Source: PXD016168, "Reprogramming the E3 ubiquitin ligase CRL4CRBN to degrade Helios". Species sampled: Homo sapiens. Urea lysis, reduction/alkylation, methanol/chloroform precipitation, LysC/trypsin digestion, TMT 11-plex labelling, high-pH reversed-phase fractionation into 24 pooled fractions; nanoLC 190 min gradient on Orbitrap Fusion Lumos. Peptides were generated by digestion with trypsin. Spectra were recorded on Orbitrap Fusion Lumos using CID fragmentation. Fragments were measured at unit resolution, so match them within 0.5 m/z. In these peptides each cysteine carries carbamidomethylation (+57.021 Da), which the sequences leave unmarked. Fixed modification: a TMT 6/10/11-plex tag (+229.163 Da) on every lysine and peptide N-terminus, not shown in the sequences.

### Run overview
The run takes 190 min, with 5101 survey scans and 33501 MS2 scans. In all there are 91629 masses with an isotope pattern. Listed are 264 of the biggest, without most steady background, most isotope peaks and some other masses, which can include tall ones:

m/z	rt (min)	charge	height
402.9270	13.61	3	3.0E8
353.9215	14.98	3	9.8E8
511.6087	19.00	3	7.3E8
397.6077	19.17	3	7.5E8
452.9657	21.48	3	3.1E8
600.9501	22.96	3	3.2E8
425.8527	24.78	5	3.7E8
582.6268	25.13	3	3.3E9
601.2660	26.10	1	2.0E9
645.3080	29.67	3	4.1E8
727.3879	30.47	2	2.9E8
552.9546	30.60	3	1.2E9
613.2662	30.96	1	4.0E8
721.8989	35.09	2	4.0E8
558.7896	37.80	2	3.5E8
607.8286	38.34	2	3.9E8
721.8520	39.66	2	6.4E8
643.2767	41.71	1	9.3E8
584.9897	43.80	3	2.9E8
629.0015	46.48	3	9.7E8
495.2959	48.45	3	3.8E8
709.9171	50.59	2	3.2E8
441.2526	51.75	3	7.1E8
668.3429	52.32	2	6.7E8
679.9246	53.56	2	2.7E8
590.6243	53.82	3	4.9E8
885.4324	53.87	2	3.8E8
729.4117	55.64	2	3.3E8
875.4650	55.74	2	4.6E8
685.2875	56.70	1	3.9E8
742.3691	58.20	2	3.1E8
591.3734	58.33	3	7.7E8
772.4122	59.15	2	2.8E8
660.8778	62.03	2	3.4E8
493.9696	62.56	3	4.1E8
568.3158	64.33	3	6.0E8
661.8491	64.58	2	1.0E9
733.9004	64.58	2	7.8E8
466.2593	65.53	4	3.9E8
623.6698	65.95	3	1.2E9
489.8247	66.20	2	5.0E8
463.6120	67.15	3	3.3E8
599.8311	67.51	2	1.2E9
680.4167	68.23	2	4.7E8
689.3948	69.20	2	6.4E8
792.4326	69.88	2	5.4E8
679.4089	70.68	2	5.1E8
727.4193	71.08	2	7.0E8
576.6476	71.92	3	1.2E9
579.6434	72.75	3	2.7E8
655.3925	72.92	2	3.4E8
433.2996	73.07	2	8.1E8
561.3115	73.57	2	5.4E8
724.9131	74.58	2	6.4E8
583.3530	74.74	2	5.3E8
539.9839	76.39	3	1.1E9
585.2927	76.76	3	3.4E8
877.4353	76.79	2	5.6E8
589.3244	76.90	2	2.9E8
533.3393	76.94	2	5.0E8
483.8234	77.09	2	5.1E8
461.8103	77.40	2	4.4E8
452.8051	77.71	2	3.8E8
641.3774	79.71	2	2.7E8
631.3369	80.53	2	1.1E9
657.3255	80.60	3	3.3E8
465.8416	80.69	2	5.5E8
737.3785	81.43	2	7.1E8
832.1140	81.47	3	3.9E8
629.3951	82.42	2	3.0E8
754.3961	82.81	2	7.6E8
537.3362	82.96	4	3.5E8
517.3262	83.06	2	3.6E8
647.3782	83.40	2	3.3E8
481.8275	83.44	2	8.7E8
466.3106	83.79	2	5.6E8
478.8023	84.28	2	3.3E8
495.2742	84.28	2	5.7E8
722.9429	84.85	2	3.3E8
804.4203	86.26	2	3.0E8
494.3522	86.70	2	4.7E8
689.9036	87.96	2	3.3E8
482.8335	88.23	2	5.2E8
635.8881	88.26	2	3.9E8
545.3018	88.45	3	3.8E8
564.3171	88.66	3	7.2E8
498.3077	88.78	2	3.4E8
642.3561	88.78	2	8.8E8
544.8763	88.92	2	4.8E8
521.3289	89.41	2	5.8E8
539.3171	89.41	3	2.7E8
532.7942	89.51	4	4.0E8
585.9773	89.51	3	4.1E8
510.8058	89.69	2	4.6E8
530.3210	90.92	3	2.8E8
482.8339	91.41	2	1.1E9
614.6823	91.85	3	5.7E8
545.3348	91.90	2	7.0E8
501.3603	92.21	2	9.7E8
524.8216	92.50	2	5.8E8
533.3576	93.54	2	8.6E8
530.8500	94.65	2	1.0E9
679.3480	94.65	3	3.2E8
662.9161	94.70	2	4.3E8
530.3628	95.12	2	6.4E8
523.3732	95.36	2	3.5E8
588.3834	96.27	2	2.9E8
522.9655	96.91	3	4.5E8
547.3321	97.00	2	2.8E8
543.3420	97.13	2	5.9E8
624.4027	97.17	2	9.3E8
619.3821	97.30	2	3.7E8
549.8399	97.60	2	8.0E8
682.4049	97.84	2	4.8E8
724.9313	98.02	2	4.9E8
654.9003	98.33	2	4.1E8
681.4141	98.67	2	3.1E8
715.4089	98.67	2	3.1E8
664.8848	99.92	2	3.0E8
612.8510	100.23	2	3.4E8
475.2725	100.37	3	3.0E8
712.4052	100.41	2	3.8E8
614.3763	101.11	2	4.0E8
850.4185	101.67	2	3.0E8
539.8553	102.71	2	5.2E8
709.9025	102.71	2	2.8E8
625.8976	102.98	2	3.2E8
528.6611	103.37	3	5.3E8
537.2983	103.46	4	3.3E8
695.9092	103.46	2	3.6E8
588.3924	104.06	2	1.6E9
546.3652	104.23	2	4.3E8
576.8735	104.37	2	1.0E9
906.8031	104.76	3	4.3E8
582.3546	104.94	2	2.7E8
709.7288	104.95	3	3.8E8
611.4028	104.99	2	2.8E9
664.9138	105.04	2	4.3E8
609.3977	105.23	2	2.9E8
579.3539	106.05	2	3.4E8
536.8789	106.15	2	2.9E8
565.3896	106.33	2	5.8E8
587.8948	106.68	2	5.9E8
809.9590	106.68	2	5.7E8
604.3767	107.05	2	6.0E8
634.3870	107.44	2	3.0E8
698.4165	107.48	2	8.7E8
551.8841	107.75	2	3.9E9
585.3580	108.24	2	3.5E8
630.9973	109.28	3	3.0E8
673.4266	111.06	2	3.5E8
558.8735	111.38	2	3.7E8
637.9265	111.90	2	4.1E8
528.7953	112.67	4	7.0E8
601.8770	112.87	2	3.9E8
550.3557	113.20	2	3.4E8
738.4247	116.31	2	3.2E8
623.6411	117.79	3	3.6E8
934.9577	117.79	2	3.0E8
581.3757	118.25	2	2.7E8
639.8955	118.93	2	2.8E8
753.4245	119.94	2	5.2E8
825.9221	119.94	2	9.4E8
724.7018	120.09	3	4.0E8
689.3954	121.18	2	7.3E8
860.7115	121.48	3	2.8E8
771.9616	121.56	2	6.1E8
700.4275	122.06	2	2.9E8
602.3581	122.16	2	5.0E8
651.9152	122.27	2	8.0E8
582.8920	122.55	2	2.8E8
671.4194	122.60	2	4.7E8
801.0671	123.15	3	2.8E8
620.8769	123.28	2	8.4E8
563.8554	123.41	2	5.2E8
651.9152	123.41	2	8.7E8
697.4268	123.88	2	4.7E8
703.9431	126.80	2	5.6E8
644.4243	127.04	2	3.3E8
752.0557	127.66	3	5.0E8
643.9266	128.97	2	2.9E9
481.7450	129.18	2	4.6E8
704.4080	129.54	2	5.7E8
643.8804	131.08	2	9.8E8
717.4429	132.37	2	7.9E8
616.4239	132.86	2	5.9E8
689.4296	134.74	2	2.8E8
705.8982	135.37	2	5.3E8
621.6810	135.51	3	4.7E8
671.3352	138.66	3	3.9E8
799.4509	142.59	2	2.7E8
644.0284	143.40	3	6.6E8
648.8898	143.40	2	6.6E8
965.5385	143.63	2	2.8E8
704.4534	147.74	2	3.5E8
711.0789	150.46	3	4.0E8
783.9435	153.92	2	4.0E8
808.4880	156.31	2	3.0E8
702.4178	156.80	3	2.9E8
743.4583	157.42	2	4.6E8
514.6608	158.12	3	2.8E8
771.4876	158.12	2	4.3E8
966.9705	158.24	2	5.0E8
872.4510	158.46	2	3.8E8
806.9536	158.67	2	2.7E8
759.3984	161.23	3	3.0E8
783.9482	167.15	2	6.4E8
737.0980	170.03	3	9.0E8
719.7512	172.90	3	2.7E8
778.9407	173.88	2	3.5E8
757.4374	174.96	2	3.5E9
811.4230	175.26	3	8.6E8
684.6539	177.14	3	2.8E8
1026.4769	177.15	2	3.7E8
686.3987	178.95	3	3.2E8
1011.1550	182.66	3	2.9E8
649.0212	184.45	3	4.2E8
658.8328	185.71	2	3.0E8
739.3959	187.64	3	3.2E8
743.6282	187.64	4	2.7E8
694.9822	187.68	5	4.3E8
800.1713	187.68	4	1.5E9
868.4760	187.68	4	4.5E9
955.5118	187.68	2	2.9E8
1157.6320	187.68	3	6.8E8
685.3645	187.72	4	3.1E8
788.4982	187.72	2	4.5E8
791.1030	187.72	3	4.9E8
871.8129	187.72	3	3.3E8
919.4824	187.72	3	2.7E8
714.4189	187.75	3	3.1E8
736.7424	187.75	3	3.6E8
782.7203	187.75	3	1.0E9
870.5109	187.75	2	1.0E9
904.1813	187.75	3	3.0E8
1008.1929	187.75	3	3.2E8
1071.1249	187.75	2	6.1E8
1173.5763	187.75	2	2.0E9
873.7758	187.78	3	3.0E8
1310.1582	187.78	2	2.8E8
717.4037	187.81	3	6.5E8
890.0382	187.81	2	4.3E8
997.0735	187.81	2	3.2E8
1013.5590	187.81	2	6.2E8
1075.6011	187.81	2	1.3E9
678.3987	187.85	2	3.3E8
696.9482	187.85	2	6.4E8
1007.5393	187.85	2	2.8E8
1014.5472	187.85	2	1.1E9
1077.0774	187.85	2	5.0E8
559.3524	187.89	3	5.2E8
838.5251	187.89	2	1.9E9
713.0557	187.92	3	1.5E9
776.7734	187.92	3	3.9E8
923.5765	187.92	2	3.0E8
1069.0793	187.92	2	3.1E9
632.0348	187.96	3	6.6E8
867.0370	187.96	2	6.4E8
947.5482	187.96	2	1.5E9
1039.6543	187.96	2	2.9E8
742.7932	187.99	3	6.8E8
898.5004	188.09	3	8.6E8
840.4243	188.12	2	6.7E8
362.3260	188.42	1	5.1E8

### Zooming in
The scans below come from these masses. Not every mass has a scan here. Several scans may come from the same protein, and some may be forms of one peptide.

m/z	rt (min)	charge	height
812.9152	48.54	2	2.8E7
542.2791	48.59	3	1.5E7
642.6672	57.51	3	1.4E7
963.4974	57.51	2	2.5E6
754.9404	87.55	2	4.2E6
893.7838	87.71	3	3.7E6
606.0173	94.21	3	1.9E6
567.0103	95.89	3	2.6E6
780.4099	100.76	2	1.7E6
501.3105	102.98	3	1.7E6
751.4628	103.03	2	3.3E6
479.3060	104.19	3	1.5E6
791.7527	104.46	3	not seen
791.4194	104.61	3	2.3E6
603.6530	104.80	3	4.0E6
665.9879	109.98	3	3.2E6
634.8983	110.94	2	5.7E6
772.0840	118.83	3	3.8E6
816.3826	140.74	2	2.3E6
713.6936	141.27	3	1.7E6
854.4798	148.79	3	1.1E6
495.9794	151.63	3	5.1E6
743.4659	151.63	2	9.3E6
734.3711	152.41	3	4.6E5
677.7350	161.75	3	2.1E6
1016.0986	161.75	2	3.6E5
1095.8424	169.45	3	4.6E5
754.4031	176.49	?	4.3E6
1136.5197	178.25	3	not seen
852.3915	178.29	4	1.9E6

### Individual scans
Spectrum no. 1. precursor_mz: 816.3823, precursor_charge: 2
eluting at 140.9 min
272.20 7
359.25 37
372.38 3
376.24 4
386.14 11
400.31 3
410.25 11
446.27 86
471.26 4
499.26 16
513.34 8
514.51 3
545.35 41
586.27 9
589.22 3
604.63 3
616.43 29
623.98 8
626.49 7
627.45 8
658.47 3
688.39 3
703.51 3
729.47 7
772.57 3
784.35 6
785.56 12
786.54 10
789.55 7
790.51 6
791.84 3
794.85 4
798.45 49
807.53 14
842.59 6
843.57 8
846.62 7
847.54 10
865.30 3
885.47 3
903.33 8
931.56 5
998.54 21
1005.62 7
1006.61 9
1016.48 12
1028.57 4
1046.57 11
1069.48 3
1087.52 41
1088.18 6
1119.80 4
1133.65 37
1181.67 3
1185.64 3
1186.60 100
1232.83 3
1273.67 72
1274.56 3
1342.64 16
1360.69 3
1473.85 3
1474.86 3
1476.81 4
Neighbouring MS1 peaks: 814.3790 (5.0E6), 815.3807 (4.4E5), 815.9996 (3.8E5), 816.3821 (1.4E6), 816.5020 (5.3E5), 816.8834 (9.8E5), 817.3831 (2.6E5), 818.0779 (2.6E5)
Rank 1: none found

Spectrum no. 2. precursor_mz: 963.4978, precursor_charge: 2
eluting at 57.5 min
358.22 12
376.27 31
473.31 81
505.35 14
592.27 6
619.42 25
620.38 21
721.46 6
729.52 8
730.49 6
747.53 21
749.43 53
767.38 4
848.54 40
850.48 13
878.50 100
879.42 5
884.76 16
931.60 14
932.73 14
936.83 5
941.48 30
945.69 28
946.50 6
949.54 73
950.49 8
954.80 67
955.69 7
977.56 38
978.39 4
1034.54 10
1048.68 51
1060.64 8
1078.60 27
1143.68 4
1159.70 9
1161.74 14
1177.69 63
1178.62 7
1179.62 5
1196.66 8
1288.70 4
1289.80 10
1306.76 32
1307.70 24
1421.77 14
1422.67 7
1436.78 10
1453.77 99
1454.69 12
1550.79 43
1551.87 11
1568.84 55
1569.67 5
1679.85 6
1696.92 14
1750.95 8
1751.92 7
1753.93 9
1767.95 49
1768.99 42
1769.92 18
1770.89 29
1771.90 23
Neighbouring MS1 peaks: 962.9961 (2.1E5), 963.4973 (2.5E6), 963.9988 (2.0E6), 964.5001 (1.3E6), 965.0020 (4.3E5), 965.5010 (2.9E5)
Rank 1: QDFEEVTTQNEK 0.99
From: E3 ubiquitin-protein ligase BRE1A (RNF20, Q5VTR2)
Fragment annotation: 878.50 (b5); 1453.77 (y10); 473.31 (b2); 949.54 (y6); 954.80 (prec-18^2); 1177.69 (y8); 1568.84 (y11); 749.43 (b4); 1048.68 (y7); 1550.79 (b11); 848.54 (y5); 977.56 (b6); 1306.76 (y9); 376.27 (y1); 1078.60 (b7); 619.42 (y3); 1307.70 (b9); 620.38 (b3); 747.53 (y4); 931.60 (y6-18); 1421.77 (b10); 1161.74 (b8-18); 505.35 (y2); 850.48 (a5); 1454.69 (y10 M+1); 358.22 (b1); 1551.87 (b11 M+1); 1436.78 (y10-17); 1289.80 (y9-17 or b9-18); 1159.70 (y8-18); 1060.64 (b7-18); 950.49 (y6 M+1); 729.52 (y4-18); 1178.62 (y8 M+1); 1422.67 (b10 M+1); 721.46 (a4); 592.27 (a3); 879.42 (b5 M+1); 1569.67 (y11 M+1); 1179.62 (b8); 1288.70 (y9-18); 978.39 (b6 M+1)

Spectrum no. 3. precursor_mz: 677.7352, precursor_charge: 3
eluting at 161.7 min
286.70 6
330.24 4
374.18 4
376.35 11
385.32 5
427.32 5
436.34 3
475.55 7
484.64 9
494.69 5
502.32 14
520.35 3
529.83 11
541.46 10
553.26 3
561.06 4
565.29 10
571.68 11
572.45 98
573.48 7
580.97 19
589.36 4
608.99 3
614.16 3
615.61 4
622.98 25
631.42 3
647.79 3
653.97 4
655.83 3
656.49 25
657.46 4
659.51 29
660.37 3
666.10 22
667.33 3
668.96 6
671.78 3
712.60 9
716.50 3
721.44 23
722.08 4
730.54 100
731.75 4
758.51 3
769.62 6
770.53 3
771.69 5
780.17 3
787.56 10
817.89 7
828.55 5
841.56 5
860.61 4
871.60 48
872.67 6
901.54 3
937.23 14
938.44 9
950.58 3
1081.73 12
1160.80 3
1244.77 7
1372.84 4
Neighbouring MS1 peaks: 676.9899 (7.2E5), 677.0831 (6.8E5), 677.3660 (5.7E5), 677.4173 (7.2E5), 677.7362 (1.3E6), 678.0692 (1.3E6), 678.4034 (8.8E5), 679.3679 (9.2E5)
Rank 1: EQGLTLPLYQSPVK 0.99
From: Breast cancer type 2 susceptibility protein (BRCA2, P51587)
Fragment annotation: 730.54 (b11^2); 572.45 (y3); 871.60 (b6); 659.51 (y4); 622.98 (b9^2); 721.44 (b11-18^2); 580.97 (y8^2); 1081.73 (b8); 376.35 (y1); 541.46 (b8^2); 787.56 (y5); 484.64 (b7^2); 1244.77 (b9); 475.55 (y2); 573.48 (y3 M+1); 872.67 (b6 M+1); 769.62 (y5-18); 1372.84 (b10); 660.37 (y4 M+1); 758.51 (b5); 1160.80 (y8)

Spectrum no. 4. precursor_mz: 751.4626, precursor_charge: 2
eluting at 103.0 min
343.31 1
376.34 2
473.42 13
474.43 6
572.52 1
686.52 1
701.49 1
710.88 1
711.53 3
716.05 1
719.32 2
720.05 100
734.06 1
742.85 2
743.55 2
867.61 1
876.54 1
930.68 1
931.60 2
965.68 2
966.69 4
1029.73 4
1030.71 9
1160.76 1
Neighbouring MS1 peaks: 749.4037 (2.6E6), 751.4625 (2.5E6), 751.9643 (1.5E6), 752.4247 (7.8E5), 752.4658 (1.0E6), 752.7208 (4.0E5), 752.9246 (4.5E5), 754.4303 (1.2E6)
Rank 1: INGM[Oxidation]VGLVPK 0.90
From: SH2/SH3 adapter protein NCK1 (NCK1, P16333)
Fragment annotation: 473.42 (y2); 1029.73 (b8); 743.55 (b5-17); 376.34 (y1); 572.52 (y3); 930.68 (b7)

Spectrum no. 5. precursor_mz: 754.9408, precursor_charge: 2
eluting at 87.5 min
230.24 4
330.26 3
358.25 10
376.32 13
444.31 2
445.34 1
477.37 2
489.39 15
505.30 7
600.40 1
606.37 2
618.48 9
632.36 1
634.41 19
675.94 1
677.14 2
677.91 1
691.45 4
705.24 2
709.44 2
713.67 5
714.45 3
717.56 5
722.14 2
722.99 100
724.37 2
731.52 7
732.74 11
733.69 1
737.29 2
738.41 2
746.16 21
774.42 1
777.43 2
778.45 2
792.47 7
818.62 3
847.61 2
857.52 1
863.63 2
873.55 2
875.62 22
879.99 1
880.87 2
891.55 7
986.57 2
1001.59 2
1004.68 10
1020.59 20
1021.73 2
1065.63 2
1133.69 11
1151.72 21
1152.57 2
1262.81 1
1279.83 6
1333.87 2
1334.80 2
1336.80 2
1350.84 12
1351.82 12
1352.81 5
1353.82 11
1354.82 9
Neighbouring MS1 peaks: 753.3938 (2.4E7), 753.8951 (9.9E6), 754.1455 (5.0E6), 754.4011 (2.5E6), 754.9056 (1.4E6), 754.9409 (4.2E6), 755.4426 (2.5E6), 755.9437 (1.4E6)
Rank 1: QFEGTVEIK 0.99
From: Breast cancer type 2 susceptibility protein (BRCA2, P51587)
Fragment annotation: 875.62 (y6); 746.16 (prec-18^2); 1151.72 (y8); 1020.59 (b7); 634.41 (b3); 489.39 (y2); 376.32 (y1); 1133.69 (b8); 1004.68 (y7); 358.25 (b1); 618.48 (y3); 891.55 (b6); 505.30 (b2); 792.47 (b5); 717.56 (y4); 691.45 (b4); 818.62 (y5); 330.26 (a1); 606.37 (a3); 477.37 (a2); 873.55 (b6-18); 1152.57 (y8 M+1); 1021.73 (b7 M+1); 774.42 (b5-18)

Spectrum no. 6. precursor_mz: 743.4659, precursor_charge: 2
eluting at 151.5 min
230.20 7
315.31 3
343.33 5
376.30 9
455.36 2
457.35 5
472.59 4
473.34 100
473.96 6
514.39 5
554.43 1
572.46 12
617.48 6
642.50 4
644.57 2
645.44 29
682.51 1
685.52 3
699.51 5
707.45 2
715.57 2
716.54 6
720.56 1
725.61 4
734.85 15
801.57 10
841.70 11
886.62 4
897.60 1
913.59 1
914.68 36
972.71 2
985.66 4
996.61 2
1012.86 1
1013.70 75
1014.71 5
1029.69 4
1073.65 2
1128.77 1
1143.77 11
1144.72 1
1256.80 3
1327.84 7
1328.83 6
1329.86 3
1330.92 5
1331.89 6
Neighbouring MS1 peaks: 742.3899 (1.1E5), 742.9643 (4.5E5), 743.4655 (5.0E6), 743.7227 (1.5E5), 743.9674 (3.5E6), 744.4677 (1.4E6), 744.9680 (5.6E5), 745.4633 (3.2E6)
Relative to scan 4, the neutral mass is about 15.99 Da lighter. Shared peaks include that scan's y1, y2 and y3. Moved by the same mass: that scan's b7 to 914.68, b8 to 1013.70.
Rank 1: INGMVGLVPK 0.99
From: SH2/SH3 adapter protein NCK1 (NCK1, P16333)
Fragment annotation: 473.34 (y2); 1013.70 (b8); 914.68 (b7); 645.44 (b4); 734.85 (prec-18^2); 572.46 (y3); 1143.77 (y9); 841.70 (y6); 801.57 (b6); 376.30 (y1); 617.48 (a4); 716.54 (a5); 343.33 (b1); 514.39 (b3); 1014.71 (b8 M+1); 457.35 (b2); 985.66 (a8); 1029.69 (y8); 886.62 (a7); 725.61 (y5-17); 685.52 (y4); 315.31 (a1); 972.71 (y7); 996.61 (b8-17); 455.36 (y2-18); 554.43 (y3-18); 897.60 (b7-17); 1144.72 (y9 M+1)

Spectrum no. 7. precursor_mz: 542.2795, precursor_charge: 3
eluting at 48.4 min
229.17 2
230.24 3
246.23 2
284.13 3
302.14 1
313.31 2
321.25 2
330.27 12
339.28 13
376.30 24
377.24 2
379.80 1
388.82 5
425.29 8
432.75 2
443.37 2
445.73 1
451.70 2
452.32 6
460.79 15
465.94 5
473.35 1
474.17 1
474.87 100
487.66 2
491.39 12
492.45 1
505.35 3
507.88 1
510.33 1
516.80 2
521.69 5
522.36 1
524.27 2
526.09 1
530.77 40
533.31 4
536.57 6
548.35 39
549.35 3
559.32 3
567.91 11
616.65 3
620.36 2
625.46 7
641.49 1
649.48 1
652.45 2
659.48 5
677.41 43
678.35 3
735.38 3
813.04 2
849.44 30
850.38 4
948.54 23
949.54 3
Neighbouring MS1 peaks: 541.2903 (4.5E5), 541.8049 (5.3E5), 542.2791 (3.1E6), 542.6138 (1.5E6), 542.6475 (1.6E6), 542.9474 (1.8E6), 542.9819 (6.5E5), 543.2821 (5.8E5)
Rank 1: FQDDNVEGDK 0.99
From: Nuclear pore complex protein Nup205 (NUP205, Q92621)
Fragment annotation: 474.87 (b6^2); 677.41 (y4); 548.35 (y3); 849.44 (b5); 376.30 (y1); 948.54 (b6); 339.28 (y4^2); 491.39 (y2); 567.91 (b8^2); 425.29 (b5^2); 465.94 (b6-18^2); 388.82 (y5^2); 659.48 (y4-18); 850.38 (b5 M+1); 735.38 (b4); 949.54 (b6 M+1); 678.35 (y4 M+1); 549.35 (y3 M+1); 505.35 (b2); 246.23 (y2^2); 492.45 (y2 M+1)

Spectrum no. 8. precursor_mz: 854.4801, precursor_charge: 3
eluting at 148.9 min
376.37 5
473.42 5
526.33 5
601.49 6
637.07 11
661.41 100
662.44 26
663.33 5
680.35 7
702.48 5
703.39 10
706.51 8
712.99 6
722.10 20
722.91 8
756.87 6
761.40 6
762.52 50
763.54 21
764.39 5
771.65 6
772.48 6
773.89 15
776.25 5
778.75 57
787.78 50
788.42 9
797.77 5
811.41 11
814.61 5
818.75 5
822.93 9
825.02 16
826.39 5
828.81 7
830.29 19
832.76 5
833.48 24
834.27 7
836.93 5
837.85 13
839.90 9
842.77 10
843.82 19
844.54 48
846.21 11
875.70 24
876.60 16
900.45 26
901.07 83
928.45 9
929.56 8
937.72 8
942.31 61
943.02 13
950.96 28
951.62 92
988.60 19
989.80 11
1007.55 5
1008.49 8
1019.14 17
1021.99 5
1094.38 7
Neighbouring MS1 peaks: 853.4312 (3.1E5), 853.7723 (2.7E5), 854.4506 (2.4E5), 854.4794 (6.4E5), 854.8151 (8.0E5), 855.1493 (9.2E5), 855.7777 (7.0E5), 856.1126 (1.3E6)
Rank 1: SLLYDHENASTLILTPTSK 0.99
From: Breast cancer type 2 susceptibility protein (BRCA2, P51587)
Fragment annotation: 661.41 (y4); 942.31 (b15-18^2); 787.78 (b12^2); 762.52 (y5); 950.96 (b15^2); 662.44 (y4 M+1); 900.45 (b14^2); 875.70 (y6); 763.54 (y5 M+1); 722.10 (b11-18^2); 843.82 (b13^2); 988.60 (y7); 876.60 (y6 M+1); 637.07 (b9^2); 989.80 (y7 M+1); 928.45 (y15^2); 706.51 (b4); 680.35 (b10^2); 376.37 (y1)

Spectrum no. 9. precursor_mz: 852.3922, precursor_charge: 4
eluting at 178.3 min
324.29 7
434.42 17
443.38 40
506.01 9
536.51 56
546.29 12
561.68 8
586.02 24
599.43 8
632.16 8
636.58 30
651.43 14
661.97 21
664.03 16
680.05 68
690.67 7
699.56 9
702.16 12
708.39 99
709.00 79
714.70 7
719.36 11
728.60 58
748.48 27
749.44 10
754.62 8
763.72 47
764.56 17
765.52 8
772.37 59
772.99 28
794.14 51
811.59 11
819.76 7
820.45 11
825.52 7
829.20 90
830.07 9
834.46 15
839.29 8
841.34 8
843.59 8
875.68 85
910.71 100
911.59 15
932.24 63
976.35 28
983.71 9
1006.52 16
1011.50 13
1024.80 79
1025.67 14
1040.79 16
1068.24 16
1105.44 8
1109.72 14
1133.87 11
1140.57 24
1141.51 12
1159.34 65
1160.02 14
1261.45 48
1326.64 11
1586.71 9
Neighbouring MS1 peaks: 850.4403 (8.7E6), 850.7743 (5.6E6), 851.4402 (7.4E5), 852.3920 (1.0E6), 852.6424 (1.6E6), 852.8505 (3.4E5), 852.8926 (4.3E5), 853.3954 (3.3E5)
Rank 1: CNQMFTEGEEMYLQGSTVWHPDCK isolated at M+1 0.95
From: Actin-binding LIM protein 1 (ABLIM1, O14639)
Fragment annotation: 910.71 (y13^2 or b5); 829.20 (y12^2); 875.68 (b12^2); 1024.80 (b15^2); 680.05 (y9^2); 1159.34 (b18-18^2); 932.24 (b13^2); 728.60 (b10^2); 536.51 (y2); 794.14 (b11^2); 1261.45 (b19^2); 763.72 (b4); 443.38 (y5^2); 636.58 (y8^2); 976.35 (y14^2); 748.48 (y4); 586.02 (y7^2); 1140.57 (b7); 764.56 (b4 M+1); 664.03 (b9^2); 1040.79 (y15^2); 1068.24 (b16^2); 1006.52 (y23^3); 1109.72 (b17-18^2); 651.43 (y3); 1011.50 (b6); 1141.51 (b7 M+1); 1133.87 (y17^2); 1326.64 (b9); 749.44 (y4 M+1); 1586.71 (b11); 983.71 (a6); 1105.44 (y16^2); 599.43 (b8^2)

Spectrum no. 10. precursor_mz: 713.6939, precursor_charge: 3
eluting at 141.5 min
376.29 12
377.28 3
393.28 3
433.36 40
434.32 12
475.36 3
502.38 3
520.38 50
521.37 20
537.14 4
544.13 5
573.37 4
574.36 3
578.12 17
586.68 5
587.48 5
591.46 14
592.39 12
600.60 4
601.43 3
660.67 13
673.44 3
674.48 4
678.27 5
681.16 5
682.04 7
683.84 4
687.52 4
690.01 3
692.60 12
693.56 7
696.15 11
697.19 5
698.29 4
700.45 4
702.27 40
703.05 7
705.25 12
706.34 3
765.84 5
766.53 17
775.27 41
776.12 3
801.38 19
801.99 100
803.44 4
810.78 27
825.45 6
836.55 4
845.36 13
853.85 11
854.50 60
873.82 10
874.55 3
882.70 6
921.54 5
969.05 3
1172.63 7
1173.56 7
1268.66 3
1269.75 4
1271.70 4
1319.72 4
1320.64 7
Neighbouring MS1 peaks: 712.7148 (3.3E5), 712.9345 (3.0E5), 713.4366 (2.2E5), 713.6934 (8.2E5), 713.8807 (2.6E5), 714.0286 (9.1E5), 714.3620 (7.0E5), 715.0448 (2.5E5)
Rank 1: DFETSDTFFQTASGK 0.99
From: Breast cancer type 2 susceptibility protein (BRCA2, P51587)
Fragment annotation: 520.38 (y3); 775.27 (b11^2); 433.36 (y2); 810.78 (b12^2); 521.37 (y3 M+1); 801.38 (b12-18^2); 578.12 (b8-18^2); 591.46 (y4); 660.67 (b9^2); 376.29 (y1); 692.60 (y5); 434.32 (y2 M+1); 853.85 (b13^2); 693.56 (y5 M+1); 1172.63 (b8); 1319.72 (b9); 573.37 (y4-18); 674.48 (y5-18); 377.28 (y1 M+1); 502.38 (y3-18)

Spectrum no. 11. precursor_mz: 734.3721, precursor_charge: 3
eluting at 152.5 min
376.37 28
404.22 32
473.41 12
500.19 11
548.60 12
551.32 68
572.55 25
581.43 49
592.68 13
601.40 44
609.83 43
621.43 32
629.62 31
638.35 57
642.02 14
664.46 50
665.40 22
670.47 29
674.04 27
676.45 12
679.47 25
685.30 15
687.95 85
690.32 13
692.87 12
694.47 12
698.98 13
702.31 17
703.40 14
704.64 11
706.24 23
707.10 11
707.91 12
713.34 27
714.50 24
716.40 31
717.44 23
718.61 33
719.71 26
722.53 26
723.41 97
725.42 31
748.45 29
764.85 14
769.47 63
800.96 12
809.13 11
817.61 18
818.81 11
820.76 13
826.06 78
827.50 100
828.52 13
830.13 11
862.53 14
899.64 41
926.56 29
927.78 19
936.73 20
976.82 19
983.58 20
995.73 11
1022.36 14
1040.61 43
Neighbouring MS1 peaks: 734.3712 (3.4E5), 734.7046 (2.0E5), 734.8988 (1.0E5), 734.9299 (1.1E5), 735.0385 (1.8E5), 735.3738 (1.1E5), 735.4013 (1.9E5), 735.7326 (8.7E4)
Rank 1: GNSIFNGNQGGVYIFGDGR 0.99
From: F-box only protein 11 (FBXO11, Q86XK2)
Fragment annotation: 827.50 (y7); 687.95 (b12^2); 826.06 (b14^2); 551.32 (y5); 769.47 (b13^2); 638.35 (b11^2); 664.46 (y6); 581.43 (b9^2); 601.40 (b4); 1040.61 (y10); 609.83 (b10^2); 899.64 (b15^2); 404.22 (y4); 629.62 (b11-18^2); 926.56 (y8); 748.45 (b5); 670.47 (y13^2); 572.55 (b9-18^2); 665.40 (y6 M+1); 983.58 (y9); 642.02 (y12^2); 862.53 (b6); 828.52 (y7 M+1); 800.96 (y15^2)

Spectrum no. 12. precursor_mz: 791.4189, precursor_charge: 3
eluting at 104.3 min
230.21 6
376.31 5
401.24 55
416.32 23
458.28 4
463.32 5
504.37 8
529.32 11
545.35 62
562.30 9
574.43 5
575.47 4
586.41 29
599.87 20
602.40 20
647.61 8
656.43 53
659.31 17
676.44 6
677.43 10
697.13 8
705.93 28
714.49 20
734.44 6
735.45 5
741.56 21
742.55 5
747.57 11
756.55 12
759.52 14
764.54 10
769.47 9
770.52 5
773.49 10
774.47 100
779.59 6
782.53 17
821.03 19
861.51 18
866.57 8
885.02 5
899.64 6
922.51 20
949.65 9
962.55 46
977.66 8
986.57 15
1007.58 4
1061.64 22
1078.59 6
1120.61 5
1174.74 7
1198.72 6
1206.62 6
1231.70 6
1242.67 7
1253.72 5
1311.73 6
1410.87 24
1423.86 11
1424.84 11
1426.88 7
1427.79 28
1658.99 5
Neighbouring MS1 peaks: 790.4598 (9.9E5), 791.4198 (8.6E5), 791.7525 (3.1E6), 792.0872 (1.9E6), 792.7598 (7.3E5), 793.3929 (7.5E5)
Rank 1: ESVPVGTGNQLVTFQGQPER 0.99
From: Breast cancer type 2 susceptibility protein (BRCA2, P51587)
Fragment annotation: 545.35 (b3); 401.24 (y3); 656.43 (b11^2); 962.55 (y8); 586.41 (y5); 705.93 (b12^2); 1410.87 (b12); 1061.64 (y9); 741.56 (b5); 922.51 (b16^2); 599.87 (b10^2); 714.49 (y6); 821.03 (b14-18^2); 861.51 (y7); 986.57 (b17^2); 756.55 (b13^2); 747.57 (b13-18^2); 529.32 (y4); 977.66 (b17-18^2); 647.61 (b11-18^2); 697.13 (b12-18^2); 1174.74 (y10); 1311.73 (b11); 899.64 (b7); 1198.72 (b10); 1658.99 (b14); 742.55 (b5 M+1); 885.02 (b15-18^2); 1007.58 (y19^2)

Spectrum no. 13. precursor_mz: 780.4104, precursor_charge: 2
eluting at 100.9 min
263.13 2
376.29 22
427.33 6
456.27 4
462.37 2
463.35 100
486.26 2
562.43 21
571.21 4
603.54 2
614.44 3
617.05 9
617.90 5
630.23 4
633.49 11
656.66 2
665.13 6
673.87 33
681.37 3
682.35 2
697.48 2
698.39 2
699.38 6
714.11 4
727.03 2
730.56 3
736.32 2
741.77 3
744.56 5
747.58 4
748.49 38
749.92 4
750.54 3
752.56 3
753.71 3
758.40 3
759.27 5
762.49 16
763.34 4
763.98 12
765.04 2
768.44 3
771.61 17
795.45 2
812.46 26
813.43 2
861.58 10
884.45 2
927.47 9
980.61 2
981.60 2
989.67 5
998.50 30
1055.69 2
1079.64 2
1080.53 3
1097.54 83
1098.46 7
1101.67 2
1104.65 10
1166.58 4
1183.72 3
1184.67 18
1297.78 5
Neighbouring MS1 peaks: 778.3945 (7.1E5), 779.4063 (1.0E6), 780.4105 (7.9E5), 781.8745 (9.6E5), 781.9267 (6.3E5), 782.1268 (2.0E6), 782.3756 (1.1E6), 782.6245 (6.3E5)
Rank 1: not identified

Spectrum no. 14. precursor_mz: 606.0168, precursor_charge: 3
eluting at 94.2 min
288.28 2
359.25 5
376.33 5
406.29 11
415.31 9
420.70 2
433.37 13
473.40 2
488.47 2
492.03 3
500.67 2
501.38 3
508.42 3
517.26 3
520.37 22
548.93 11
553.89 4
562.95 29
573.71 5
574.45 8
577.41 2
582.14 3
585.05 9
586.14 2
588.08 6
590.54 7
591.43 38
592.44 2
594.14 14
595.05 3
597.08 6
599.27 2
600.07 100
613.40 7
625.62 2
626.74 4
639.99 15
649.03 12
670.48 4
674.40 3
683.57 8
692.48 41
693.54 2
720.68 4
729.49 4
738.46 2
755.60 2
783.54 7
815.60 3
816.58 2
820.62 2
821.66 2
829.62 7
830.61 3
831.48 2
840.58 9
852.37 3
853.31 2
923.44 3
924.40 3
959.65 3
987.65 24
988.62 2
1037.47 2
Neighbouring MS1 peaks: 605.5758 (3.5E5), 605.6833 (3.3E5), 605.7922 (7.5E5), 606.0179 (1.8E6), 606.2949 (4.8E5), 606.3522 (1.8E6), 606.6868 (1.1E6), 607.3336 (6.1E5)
Rank 1: EPTLLGFHTASGK 0.99
From: Breast cancer type 2 susceptibility protein (BRCA2, P51587)
Fragment annotation: 600.07 (prec-18^3); 692.48 (y5); 591.43 (y4); 562.95 (b8^2); 987.65 (b7); 520.37 (y3); 639.99 (b10-18^2); 433.37 (y2); 649.03 (b10^2); 406.29 (y6-18^2); 415.31 (y6^2 or y2-18); 840.58 (b6); 613.40 (b9^2); 783.54 (b5); 829.62 (y6); 376.33 (y1); 359.25 (b1); 729.49 (y12^2); 670.48 (b4); 830.61 (y6 M+1); 592.44 (y4 M+1); 988.62 (b7 M+1); 693.54 (y5 M+1)

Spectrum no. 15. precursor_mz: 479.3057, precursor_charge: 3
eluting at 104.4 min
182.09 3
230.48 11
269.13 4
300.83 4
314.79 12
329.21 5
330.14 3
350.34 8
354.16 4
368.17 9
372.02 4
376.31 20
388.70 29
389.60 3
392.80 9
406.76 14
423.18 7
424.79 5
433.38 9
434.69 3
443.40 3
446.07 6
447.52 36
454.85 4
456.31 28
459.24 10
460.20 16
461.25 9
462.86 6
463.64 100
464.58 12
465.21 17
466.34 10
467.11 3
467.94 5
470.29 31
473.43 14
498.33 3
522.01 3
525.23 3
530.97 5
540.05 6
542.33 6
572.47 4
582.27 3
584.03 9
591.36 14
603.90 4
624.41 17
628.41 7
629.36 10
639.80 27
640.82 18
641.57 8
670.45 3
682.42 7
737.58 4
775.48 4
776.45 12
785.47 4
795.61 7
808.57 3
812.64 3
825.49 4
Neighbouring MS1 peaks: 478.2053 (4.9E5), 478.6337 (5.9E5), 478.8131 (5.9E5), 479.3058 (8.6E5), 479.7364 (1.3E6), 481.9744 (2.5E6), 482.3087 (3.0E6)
Rank 1: RLEALFTK 0.90
From: Breast cancer type 2 susceptibility protein (BRCA2, P51587)
Fragment annotation: 376.31 (y1); 624.41 (y3); 473.43 (prec-18^3); 406.76 (b5^2); 314.79 (b3^2); 459.24 (y2-18); 350.34 (b4^2); 628.41 (b3); 530.97 (b7^2); 737.58 (y4); 812.64 (b5); 808.57 (y5)

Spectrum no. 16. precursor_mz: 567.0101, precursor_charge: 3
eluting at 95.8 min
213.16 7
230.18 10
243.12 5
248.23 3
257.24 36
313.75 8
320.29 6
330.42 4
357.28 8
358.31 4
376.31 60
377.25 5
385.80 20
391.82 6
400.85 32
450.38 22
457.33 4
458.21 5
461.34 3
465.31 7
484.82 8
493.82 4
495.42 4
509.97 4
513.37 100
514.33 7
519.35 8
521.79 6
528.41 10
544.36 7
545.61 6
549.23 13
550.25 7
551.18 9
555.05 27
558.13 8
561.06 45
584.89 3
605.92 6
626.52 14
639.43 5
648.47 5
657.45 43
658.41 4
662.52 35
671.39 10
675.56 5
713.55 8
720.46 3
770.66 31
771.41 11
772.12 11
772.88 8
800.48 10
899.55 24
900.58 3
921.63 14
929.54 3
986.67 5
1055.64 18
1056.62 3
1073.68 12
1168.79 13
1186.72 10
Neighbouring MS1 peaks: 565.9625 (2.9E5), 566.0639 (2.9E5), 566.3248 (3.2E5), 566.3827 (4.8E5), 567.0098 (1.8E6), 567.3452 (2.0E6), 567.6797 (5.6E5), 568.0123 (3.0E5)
Rank 1: QVSILESSLHK 0.99
From: Breast cancer type 2 susceptibility protein (BRCA2, P51587)
Fragment annotation: 513.37 (y2); 376.31 (y1); 561.06 (prec-18^3); 657.45 (b4); 257.24 (y2^2); 662.52 (b10^2); 400.85 (y5^2); 770.66 (b5); 899.55 (b6); 450.38 (b6^2); 385.80 (b5^2); 1055.64 (b8-18); 626.52 (y3); 1168.79 (b9-18); 1073.68 (b8); 671.39 (y10^2); 1186.72 (b9); 528.41 (b8-18^2); 800.48 (y5); 713.55 (y4); 313.75 (y3^2); 484.82 (b7-18^2); 357.28 (y4^2); 544.36 (b3); 514.33 (y2 M+1); 465.31 (y6^2); 391.82 (y5-18^2); 521.79 (y7^2); 639.43 (b4-18); 986.67 (b7); 377.25 (y1 M+1); 495.42 (y2-18); 658.41 (b4 M+1); 457.33 (b2); 493.82 (b7^2); 584.89 (b9-18^2); 900.58 (b6 M+1); 929.54 (y6)

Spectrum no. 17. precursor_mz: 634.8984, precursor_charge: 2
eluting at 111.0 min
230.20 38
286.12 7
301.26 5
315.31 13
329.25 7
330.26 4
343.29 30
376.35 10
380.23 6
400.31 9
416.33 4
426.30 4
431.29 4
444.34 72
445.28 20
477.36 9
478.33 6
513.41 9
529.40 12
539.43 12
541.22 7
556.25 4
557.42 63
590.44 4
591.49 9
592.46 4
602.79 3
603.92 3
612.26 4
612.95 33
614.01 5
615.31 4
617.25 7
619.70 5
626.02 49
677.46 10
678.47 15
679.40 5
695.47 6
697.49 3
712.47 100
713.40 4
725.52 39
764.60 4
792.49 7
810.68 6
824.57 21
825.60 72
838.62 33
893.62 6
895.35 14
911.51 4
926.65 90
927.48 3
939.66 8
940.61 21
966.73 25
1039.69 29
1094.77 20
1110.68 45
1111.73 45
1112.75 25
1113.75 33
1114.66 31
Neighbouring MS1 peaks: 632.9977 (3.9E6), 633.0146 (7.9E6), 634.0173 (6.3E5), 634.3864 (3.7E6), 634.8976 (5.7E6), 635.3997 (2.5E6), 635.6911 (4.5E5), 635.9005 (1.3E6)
Rank 1: LTLPALQQR 0.99
From: Histone deacetylase 4 (HDAC4, P56524)
Fragment annotation: 712.47 (y6); 926.65 (y8); 444.34 (b2); 825.60 (y7); 557.42 (b3); 626.02 (prec-18^2); 725.52 (b5); 838.62 (b6); 343.29 (b1); 966.73 (b7); 1094.77 (b8); 445.28 (b2 M+1); 315.31 (a1); 539.43 (b3-18); 529.40 (a3); 286.12 (y2-17); 695.47 (y6-17); 810.68 (a6); 431.29 (y3); 713.40 (y6 M+1); 416.33 (a2); 426.30 (b2-18); 927.48 (y8 M+1)

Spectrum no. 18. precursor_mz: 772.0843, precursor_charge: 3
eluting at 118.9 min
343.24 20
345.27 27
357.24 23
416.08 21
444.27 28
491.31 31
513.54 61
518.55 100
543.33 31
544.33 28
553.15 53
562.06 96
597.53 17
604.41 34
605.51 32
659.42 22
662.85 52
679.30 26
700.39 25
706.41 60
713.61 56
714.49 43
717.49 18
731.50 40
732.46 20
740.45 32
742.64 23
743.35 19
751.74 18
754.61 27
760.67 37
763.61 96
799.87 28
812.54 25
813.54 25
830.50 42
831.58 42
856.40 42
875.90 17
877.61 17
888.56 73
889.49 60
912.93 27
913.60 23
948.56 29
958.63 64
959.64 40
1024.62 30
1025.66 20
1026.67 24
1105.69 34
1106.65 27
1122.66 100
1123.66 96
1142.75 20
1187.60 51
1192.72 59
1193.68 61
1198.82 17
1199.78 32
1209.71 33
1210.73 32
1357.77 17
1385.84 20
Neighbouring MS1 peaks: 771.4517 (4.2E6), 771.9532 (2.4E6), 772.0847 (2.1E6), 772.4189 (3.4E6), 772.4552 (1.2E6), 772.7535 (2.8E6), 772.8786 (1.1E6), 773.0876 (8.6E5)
Rank 1: DVVTSVQFSPHGNLLASASR 0.99
From: POC1 centriolar protein homolog B (POC1B, Q8TC44)
Fragment annotation: 1122.66 (y11); 562.06 (y11^2); 888.56 (y9); 958.63 (b7); 513.54 (y10^2); 1192.72 (b9); 831.58 (y8); 856.40 (b14^2); 830.50 (b6); 731.50 (b5); 959.64 (b7 M+1); 1105.69 (b8); 604.41 (y6); 1209.71 (y12); 543.33 (b3); 491.31 (y5); 799.87 (b13^2); 444.27 (b2); 1106.65 (b8 M+1); 345.27 (b1); 912.93 (b15^2); 679.30 (y13^2); 700.39 (y7-17); 813.54 (y8-18); 812.54 (b6-18); 742.64 (b12^2); 732.46 (b5 M+1); 743.35 (y14^2); 717.49 (y7); 877.61 (y17-18^2)

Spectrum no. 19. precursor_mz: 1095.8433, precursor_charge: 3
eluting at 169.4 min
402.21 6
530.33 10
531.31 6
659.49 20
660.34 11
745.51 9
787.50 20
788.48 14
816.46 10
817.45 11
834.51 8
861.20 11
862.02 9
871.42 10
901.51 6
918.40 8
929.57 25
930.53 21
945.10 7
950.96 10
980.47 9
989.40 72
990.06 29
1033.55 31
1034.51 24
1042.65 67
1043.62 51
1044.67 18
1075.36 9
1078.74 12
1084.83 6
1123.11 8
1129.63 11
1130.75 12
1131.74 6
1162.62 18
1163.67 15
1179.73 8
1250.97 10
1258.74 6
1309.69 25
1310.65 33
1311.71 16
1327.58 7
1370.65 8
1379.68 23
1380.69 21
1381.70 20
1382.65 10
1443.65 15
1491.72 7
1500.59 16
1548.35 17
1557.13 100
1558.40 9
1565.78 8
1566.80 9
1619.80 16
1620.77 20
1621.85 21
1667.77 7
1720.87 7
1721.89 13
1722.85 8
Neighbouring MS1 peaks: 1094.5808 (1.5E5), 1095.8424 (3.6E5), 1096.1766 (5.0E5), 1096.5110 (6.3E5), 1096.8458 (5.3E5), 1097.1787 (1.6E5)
Rank 1: QEEEALLSEM[Oxidation]DVTGQAFEDMQEQNIR 0.99
From: E3 ubiquitin-protein ligase BRE1A (RNF20, Q5VTR2)
Fragment annotation: 989.40 (b16^2); 1042.65 (b7); 1043.62 (b7 M+1); 1033.55 (y8); 929.57 (b6); 1309.69 (y10); 1034.51 (y8 M+1); 1380.69 (y11); 787.50 (y6); 1381.70 (y11 M+1); 659.49 (y5); 1162.62 (y9); 1619.80 (b12); 1163.67 (y9 M+1); 861.20 (b13^2); 660.34 (y5 M+1); 1129.63 (b8); 530.33 (y4); 816.46 (b5); 1566.80 (y13 M+1); 745.51 (b4); 1565.78 (y13); 918.40 (y7); 1720.87 (b13); 1491.72 (y12-17); 402.21 (y3); 1258.74 (b9)

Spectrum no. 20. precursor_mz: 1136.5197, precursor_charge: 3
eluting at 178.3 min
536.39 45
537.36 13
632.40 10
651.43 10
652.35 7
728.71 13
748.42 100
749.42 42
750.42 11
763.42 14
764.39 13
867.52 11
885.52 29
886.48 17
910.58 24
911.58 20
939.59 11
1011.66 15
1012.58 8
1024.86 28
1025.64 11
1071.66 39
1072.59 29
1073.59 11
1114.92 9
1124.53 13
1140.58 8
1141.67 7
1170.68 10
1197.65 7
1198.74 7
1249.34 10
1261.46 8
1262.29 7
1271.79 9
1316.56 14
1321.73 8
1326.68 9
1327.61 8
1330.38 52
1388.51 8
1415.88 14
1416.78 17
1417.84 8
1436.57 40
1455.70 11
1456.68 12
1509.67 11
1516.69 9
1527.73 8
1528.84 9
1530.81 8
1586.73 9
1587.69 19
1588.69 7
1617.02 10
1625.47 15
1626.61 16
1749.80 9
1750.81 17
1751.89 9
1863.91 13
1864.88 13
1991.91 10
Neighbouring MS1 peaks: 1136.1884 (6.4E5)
Rank 1: CN[Deamidated]QMFTEGEEMYLQGSTVWHPDCK isolated at M+1 0.60 or CNQ[Deamidated]MFTEGEEMYLQGSTVWHPDCK isolated at M+1 0.15 or CNQMFTEGEEMYLQ[Deamidated]GSTVWHPDCK isolated at M+1 0.10
From: Actin-binding LIM protein 1 (ABLIM1, O14639)
Fragment annotation (top candidate): 748.42 (y4); 1330.38 (b20^2); 536.39 (y2); 749.42 (y4 M+1); 1436.57 (b22^2); 1071.66 (y6); 885.52 (y5); 1072.59 (y6 M+1); 910.58 (y13^2); 1587.69 (b11); 886.48 (y5 M+1); 1750.81 (b12); 1415.88 (y10); 537.36 (y2 M+1); 1124.53 (b7-17); 1864.88 (b13 M+1); 1863.91 (b13); 1456.68 (b10); 1509.67 (y23^2); 1991.91 (b14); 651.43 (y3); 1170.68 (y7); 1751.89 (b12 M+1); 1271.79 (y8); 1588.69 (b11 M+1)

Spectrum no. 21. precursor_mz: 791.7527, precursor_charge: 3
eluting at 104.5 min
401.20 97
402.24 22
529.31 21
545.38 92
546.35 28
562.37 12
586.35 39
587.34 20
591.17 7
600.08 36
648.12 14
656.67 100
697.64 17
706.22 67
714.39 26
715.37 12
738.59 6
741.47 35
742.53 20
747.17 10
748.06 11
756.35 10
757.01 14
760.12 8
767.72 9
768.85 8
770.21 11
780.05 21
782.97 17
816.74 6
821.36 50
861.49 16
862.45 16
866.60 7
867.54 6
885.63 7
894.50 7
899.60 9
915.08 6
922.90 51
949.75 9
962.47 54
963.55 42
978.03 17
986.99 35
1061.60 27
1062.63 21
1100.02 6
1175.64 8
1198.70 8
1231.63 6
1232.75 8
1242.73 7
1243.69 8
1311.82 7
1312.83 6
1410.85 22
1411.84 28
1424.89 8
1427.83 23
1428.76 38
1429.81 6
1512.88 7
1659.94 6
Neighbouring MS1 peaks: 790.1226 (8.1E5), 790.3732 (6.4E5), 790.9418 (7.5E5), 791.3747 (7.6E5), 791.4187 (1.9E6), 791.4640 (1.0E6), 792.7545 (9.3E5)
Compared with scan 12, this peptide measures about 1.00 Da heavier. Recurring here: scan 12's b17^2, y3, y4, y5, y6, y7, y8 and y9.
Rank 1: ESVPVGTGN[Deamidated]QLVTFQGQPER 0.50 or ESVPVGTGNQ[Deamidated]LVTFQGQPER 0.15 or ESVPVGTGNQLVTFQGQPER isolated at M+1 0.15 or ESVPVGTGNQLVTFQ[Deamidated]GQPER 0.05
From: Breast cancer type 2 susceptibility protein (BRCA2, P51587)
Fragment annotation (top candidate): 656.67 (b11^2); 401.20 (y3); 545.38 (b3); 706.22 (b12^2); 962.47 (y8); 922.90 (b16^2); 821.36 (b14-18^2); 963.55 (y8 M+1); 586.35 (y5); 600.08 (b10^2); 986.99 (b17^2); 741.47 (b5); 546.35 (b3 M+1); 1411.84 (b12); 1061.60 (y9); 714.39 (y6); 402.24 (y3 M+1); 529.31 (y4); 1062.63 (y9 M+1); 587.34 (y5 M+1); 742.53 (b5 M+1); 697.64 (b12-18^2); 978.03 (b17-18^2); 861.49 (y7); 757.01 (b13^2); 648.12 (b11-18^2); 715.37 (y6 M+1); 748.06 (b13-18^2); 899.60 (b7); 894.50 (b15^2); 885.63 (b15-18^2); 1512.88 (b13); 866.60 (y16^2); 915.08 (y17^2); 1100.02 (b19^2); 1659.94 (b14)

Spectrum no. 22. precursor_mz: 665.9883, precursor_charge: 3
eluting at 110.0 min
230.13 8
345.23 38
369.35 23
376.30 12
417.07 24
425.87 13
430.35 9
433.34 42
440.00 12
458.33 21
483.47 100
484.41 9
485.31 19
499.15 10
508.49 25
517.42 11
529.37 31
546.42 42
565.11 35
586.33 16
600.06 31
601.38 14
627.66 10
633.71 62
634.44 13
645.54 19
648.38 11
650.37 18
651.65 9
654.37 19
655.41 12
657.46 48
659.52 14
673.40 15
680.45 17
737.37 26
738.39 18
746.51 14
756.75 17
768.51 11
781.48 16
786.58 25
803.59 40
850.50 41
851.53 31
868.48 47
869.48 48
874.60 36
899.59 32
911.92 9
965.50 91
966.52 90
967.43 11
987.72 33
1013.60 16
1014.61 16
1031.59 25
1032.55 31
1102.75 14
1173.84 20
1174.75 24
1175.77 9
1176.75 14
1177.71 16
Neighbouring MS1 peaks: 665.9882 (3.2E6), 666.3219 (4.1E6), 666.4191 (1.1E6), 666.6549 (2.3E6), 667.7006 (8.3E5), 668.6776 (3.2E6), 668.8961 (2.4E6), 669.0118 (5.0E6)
Rank 1: ISSYTSYPMHDFYR 0.99
From: F-box only protein 11 (FBXO11, Q86XK2)
Fragment annotation: 483.47 (y7^2); 965.50 (y7); 868.48 (b6 or y6); 850.50 (b6-18); 565.11 (b8^2 or y8^2); 737.37 (y5); 1031.59 (b7); 369.35 (y5^2); 485.31 (y3); 756.75 (b11^2); 680.45 (b4); 781.48 (b5); 1013.60 (b7-18); 517.42 (b3); 430.35 (b2)

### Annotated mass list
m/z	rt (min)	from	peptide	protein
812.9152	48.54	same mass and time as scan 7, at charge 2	FQDDNVEGDK	NUP205
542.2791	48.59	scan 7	FQDDNVEGDK	NUP205
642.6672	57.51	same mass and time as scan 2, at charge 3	QDFEEVTTQNEK	RNF20
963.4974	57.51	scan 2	QDFEEVTTQNEK	RNF20
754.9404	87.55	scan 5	QFEGTVEIK	BRCA2
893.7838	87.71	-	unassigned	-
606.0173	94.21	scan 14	EPTLLGFHTASGK	BRCA2
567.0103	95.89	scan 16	QVSILESSLHK	BRCA2
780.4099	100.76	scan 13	unassigned	-
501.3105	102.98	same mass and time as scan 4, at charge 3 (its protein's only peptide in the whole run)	INGM[Oxidation]VGLVPK	NCK1 (rests on one peptide)
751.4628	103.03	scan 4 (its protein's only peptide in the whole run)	INGM[Oxidation]VGLVPK	NCK1 (rests on one peptide)
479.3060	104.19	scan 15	RLEALFTK	BRCA2
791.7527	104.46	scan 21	ESVPVGTGN[Deamidated]QLVTFQGQPER (uncertain)	BRCA2
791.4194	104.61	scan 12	ESVPVGTGNQLVTFQGQPER	BRCA2
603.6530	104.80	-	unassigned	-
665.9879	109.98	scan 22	ISSYTSYPMHDFYR	FBXO11
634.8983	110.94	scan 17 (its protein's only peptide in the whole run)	LTLPALQQR	HDAC4 (rests on one peptide)
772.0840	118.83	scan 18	DVVTSVQFSPHGNLLASASR	POC1B
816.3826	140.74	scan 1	unassigned	-
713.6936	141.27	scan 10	DFETSDTFFQTASGK	BRCA2
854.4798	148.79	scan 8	SLLYDHENASTLILTPTSK	BRCA2
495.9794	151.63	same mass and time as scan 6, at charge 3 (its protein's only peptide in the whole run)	INGMVGLVPK	NCK1 (rests on one peptide)
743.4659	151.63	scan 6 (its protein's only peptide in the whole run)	INGMVGLVPK	NCK1 (rests on one peptide)
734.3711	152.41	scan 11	GNSIFNGNQGGVYIFGDGR	FBXO11
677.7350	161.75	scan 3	EQGLTLPLYQSPVK	BRCA2
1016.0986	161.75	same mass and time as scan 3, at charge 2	EQGLTLPLYQSPVK	BRCA2
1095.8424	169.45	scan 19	QEEEALLSEM[Oxidation]DVTGQAFEDMQEQNIR	RNF20
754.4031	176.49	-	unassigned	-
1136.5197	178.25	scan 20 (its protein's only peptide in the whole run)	CN[Deamidated]QMFTEGEEMYLQGSTVWHPDCK isolated at M+1 (uncertain)	ABLIM1 (rests on one peptide)
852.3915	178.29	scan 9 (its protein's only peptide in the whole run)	CNQMFTEGEEMYLQGSTVWHPDCK isolated at M+1	ABLIM1 (rests on one peptide)

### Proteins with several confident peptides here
- Scans 2 and 19: 2 peptides of E3 ubiquitin-protein ligase BRE1A (RNF20, Q5VTR2). These scans cover residues 351-362 and 723-748 of its 975 residues.
- Scans 3, 5, 8, 10, 12, 14, 15, 16 and 21: 8 peptides of Breast cancer type 2 susceptibility protein (BRCA2, P51587). These scans cover residues 83-96, 758-776, 1181-1189, 1420-1434, 1493-1512, 1518-1530, 2065-2075 and 2861-2868 of its 3418 residues.
- Scans 11 and 22: 2 peptides of F-box only protein 11 (FBXO11, Q86XK2). These scans cover residues 540-558 and 839-852 of its 927 residues.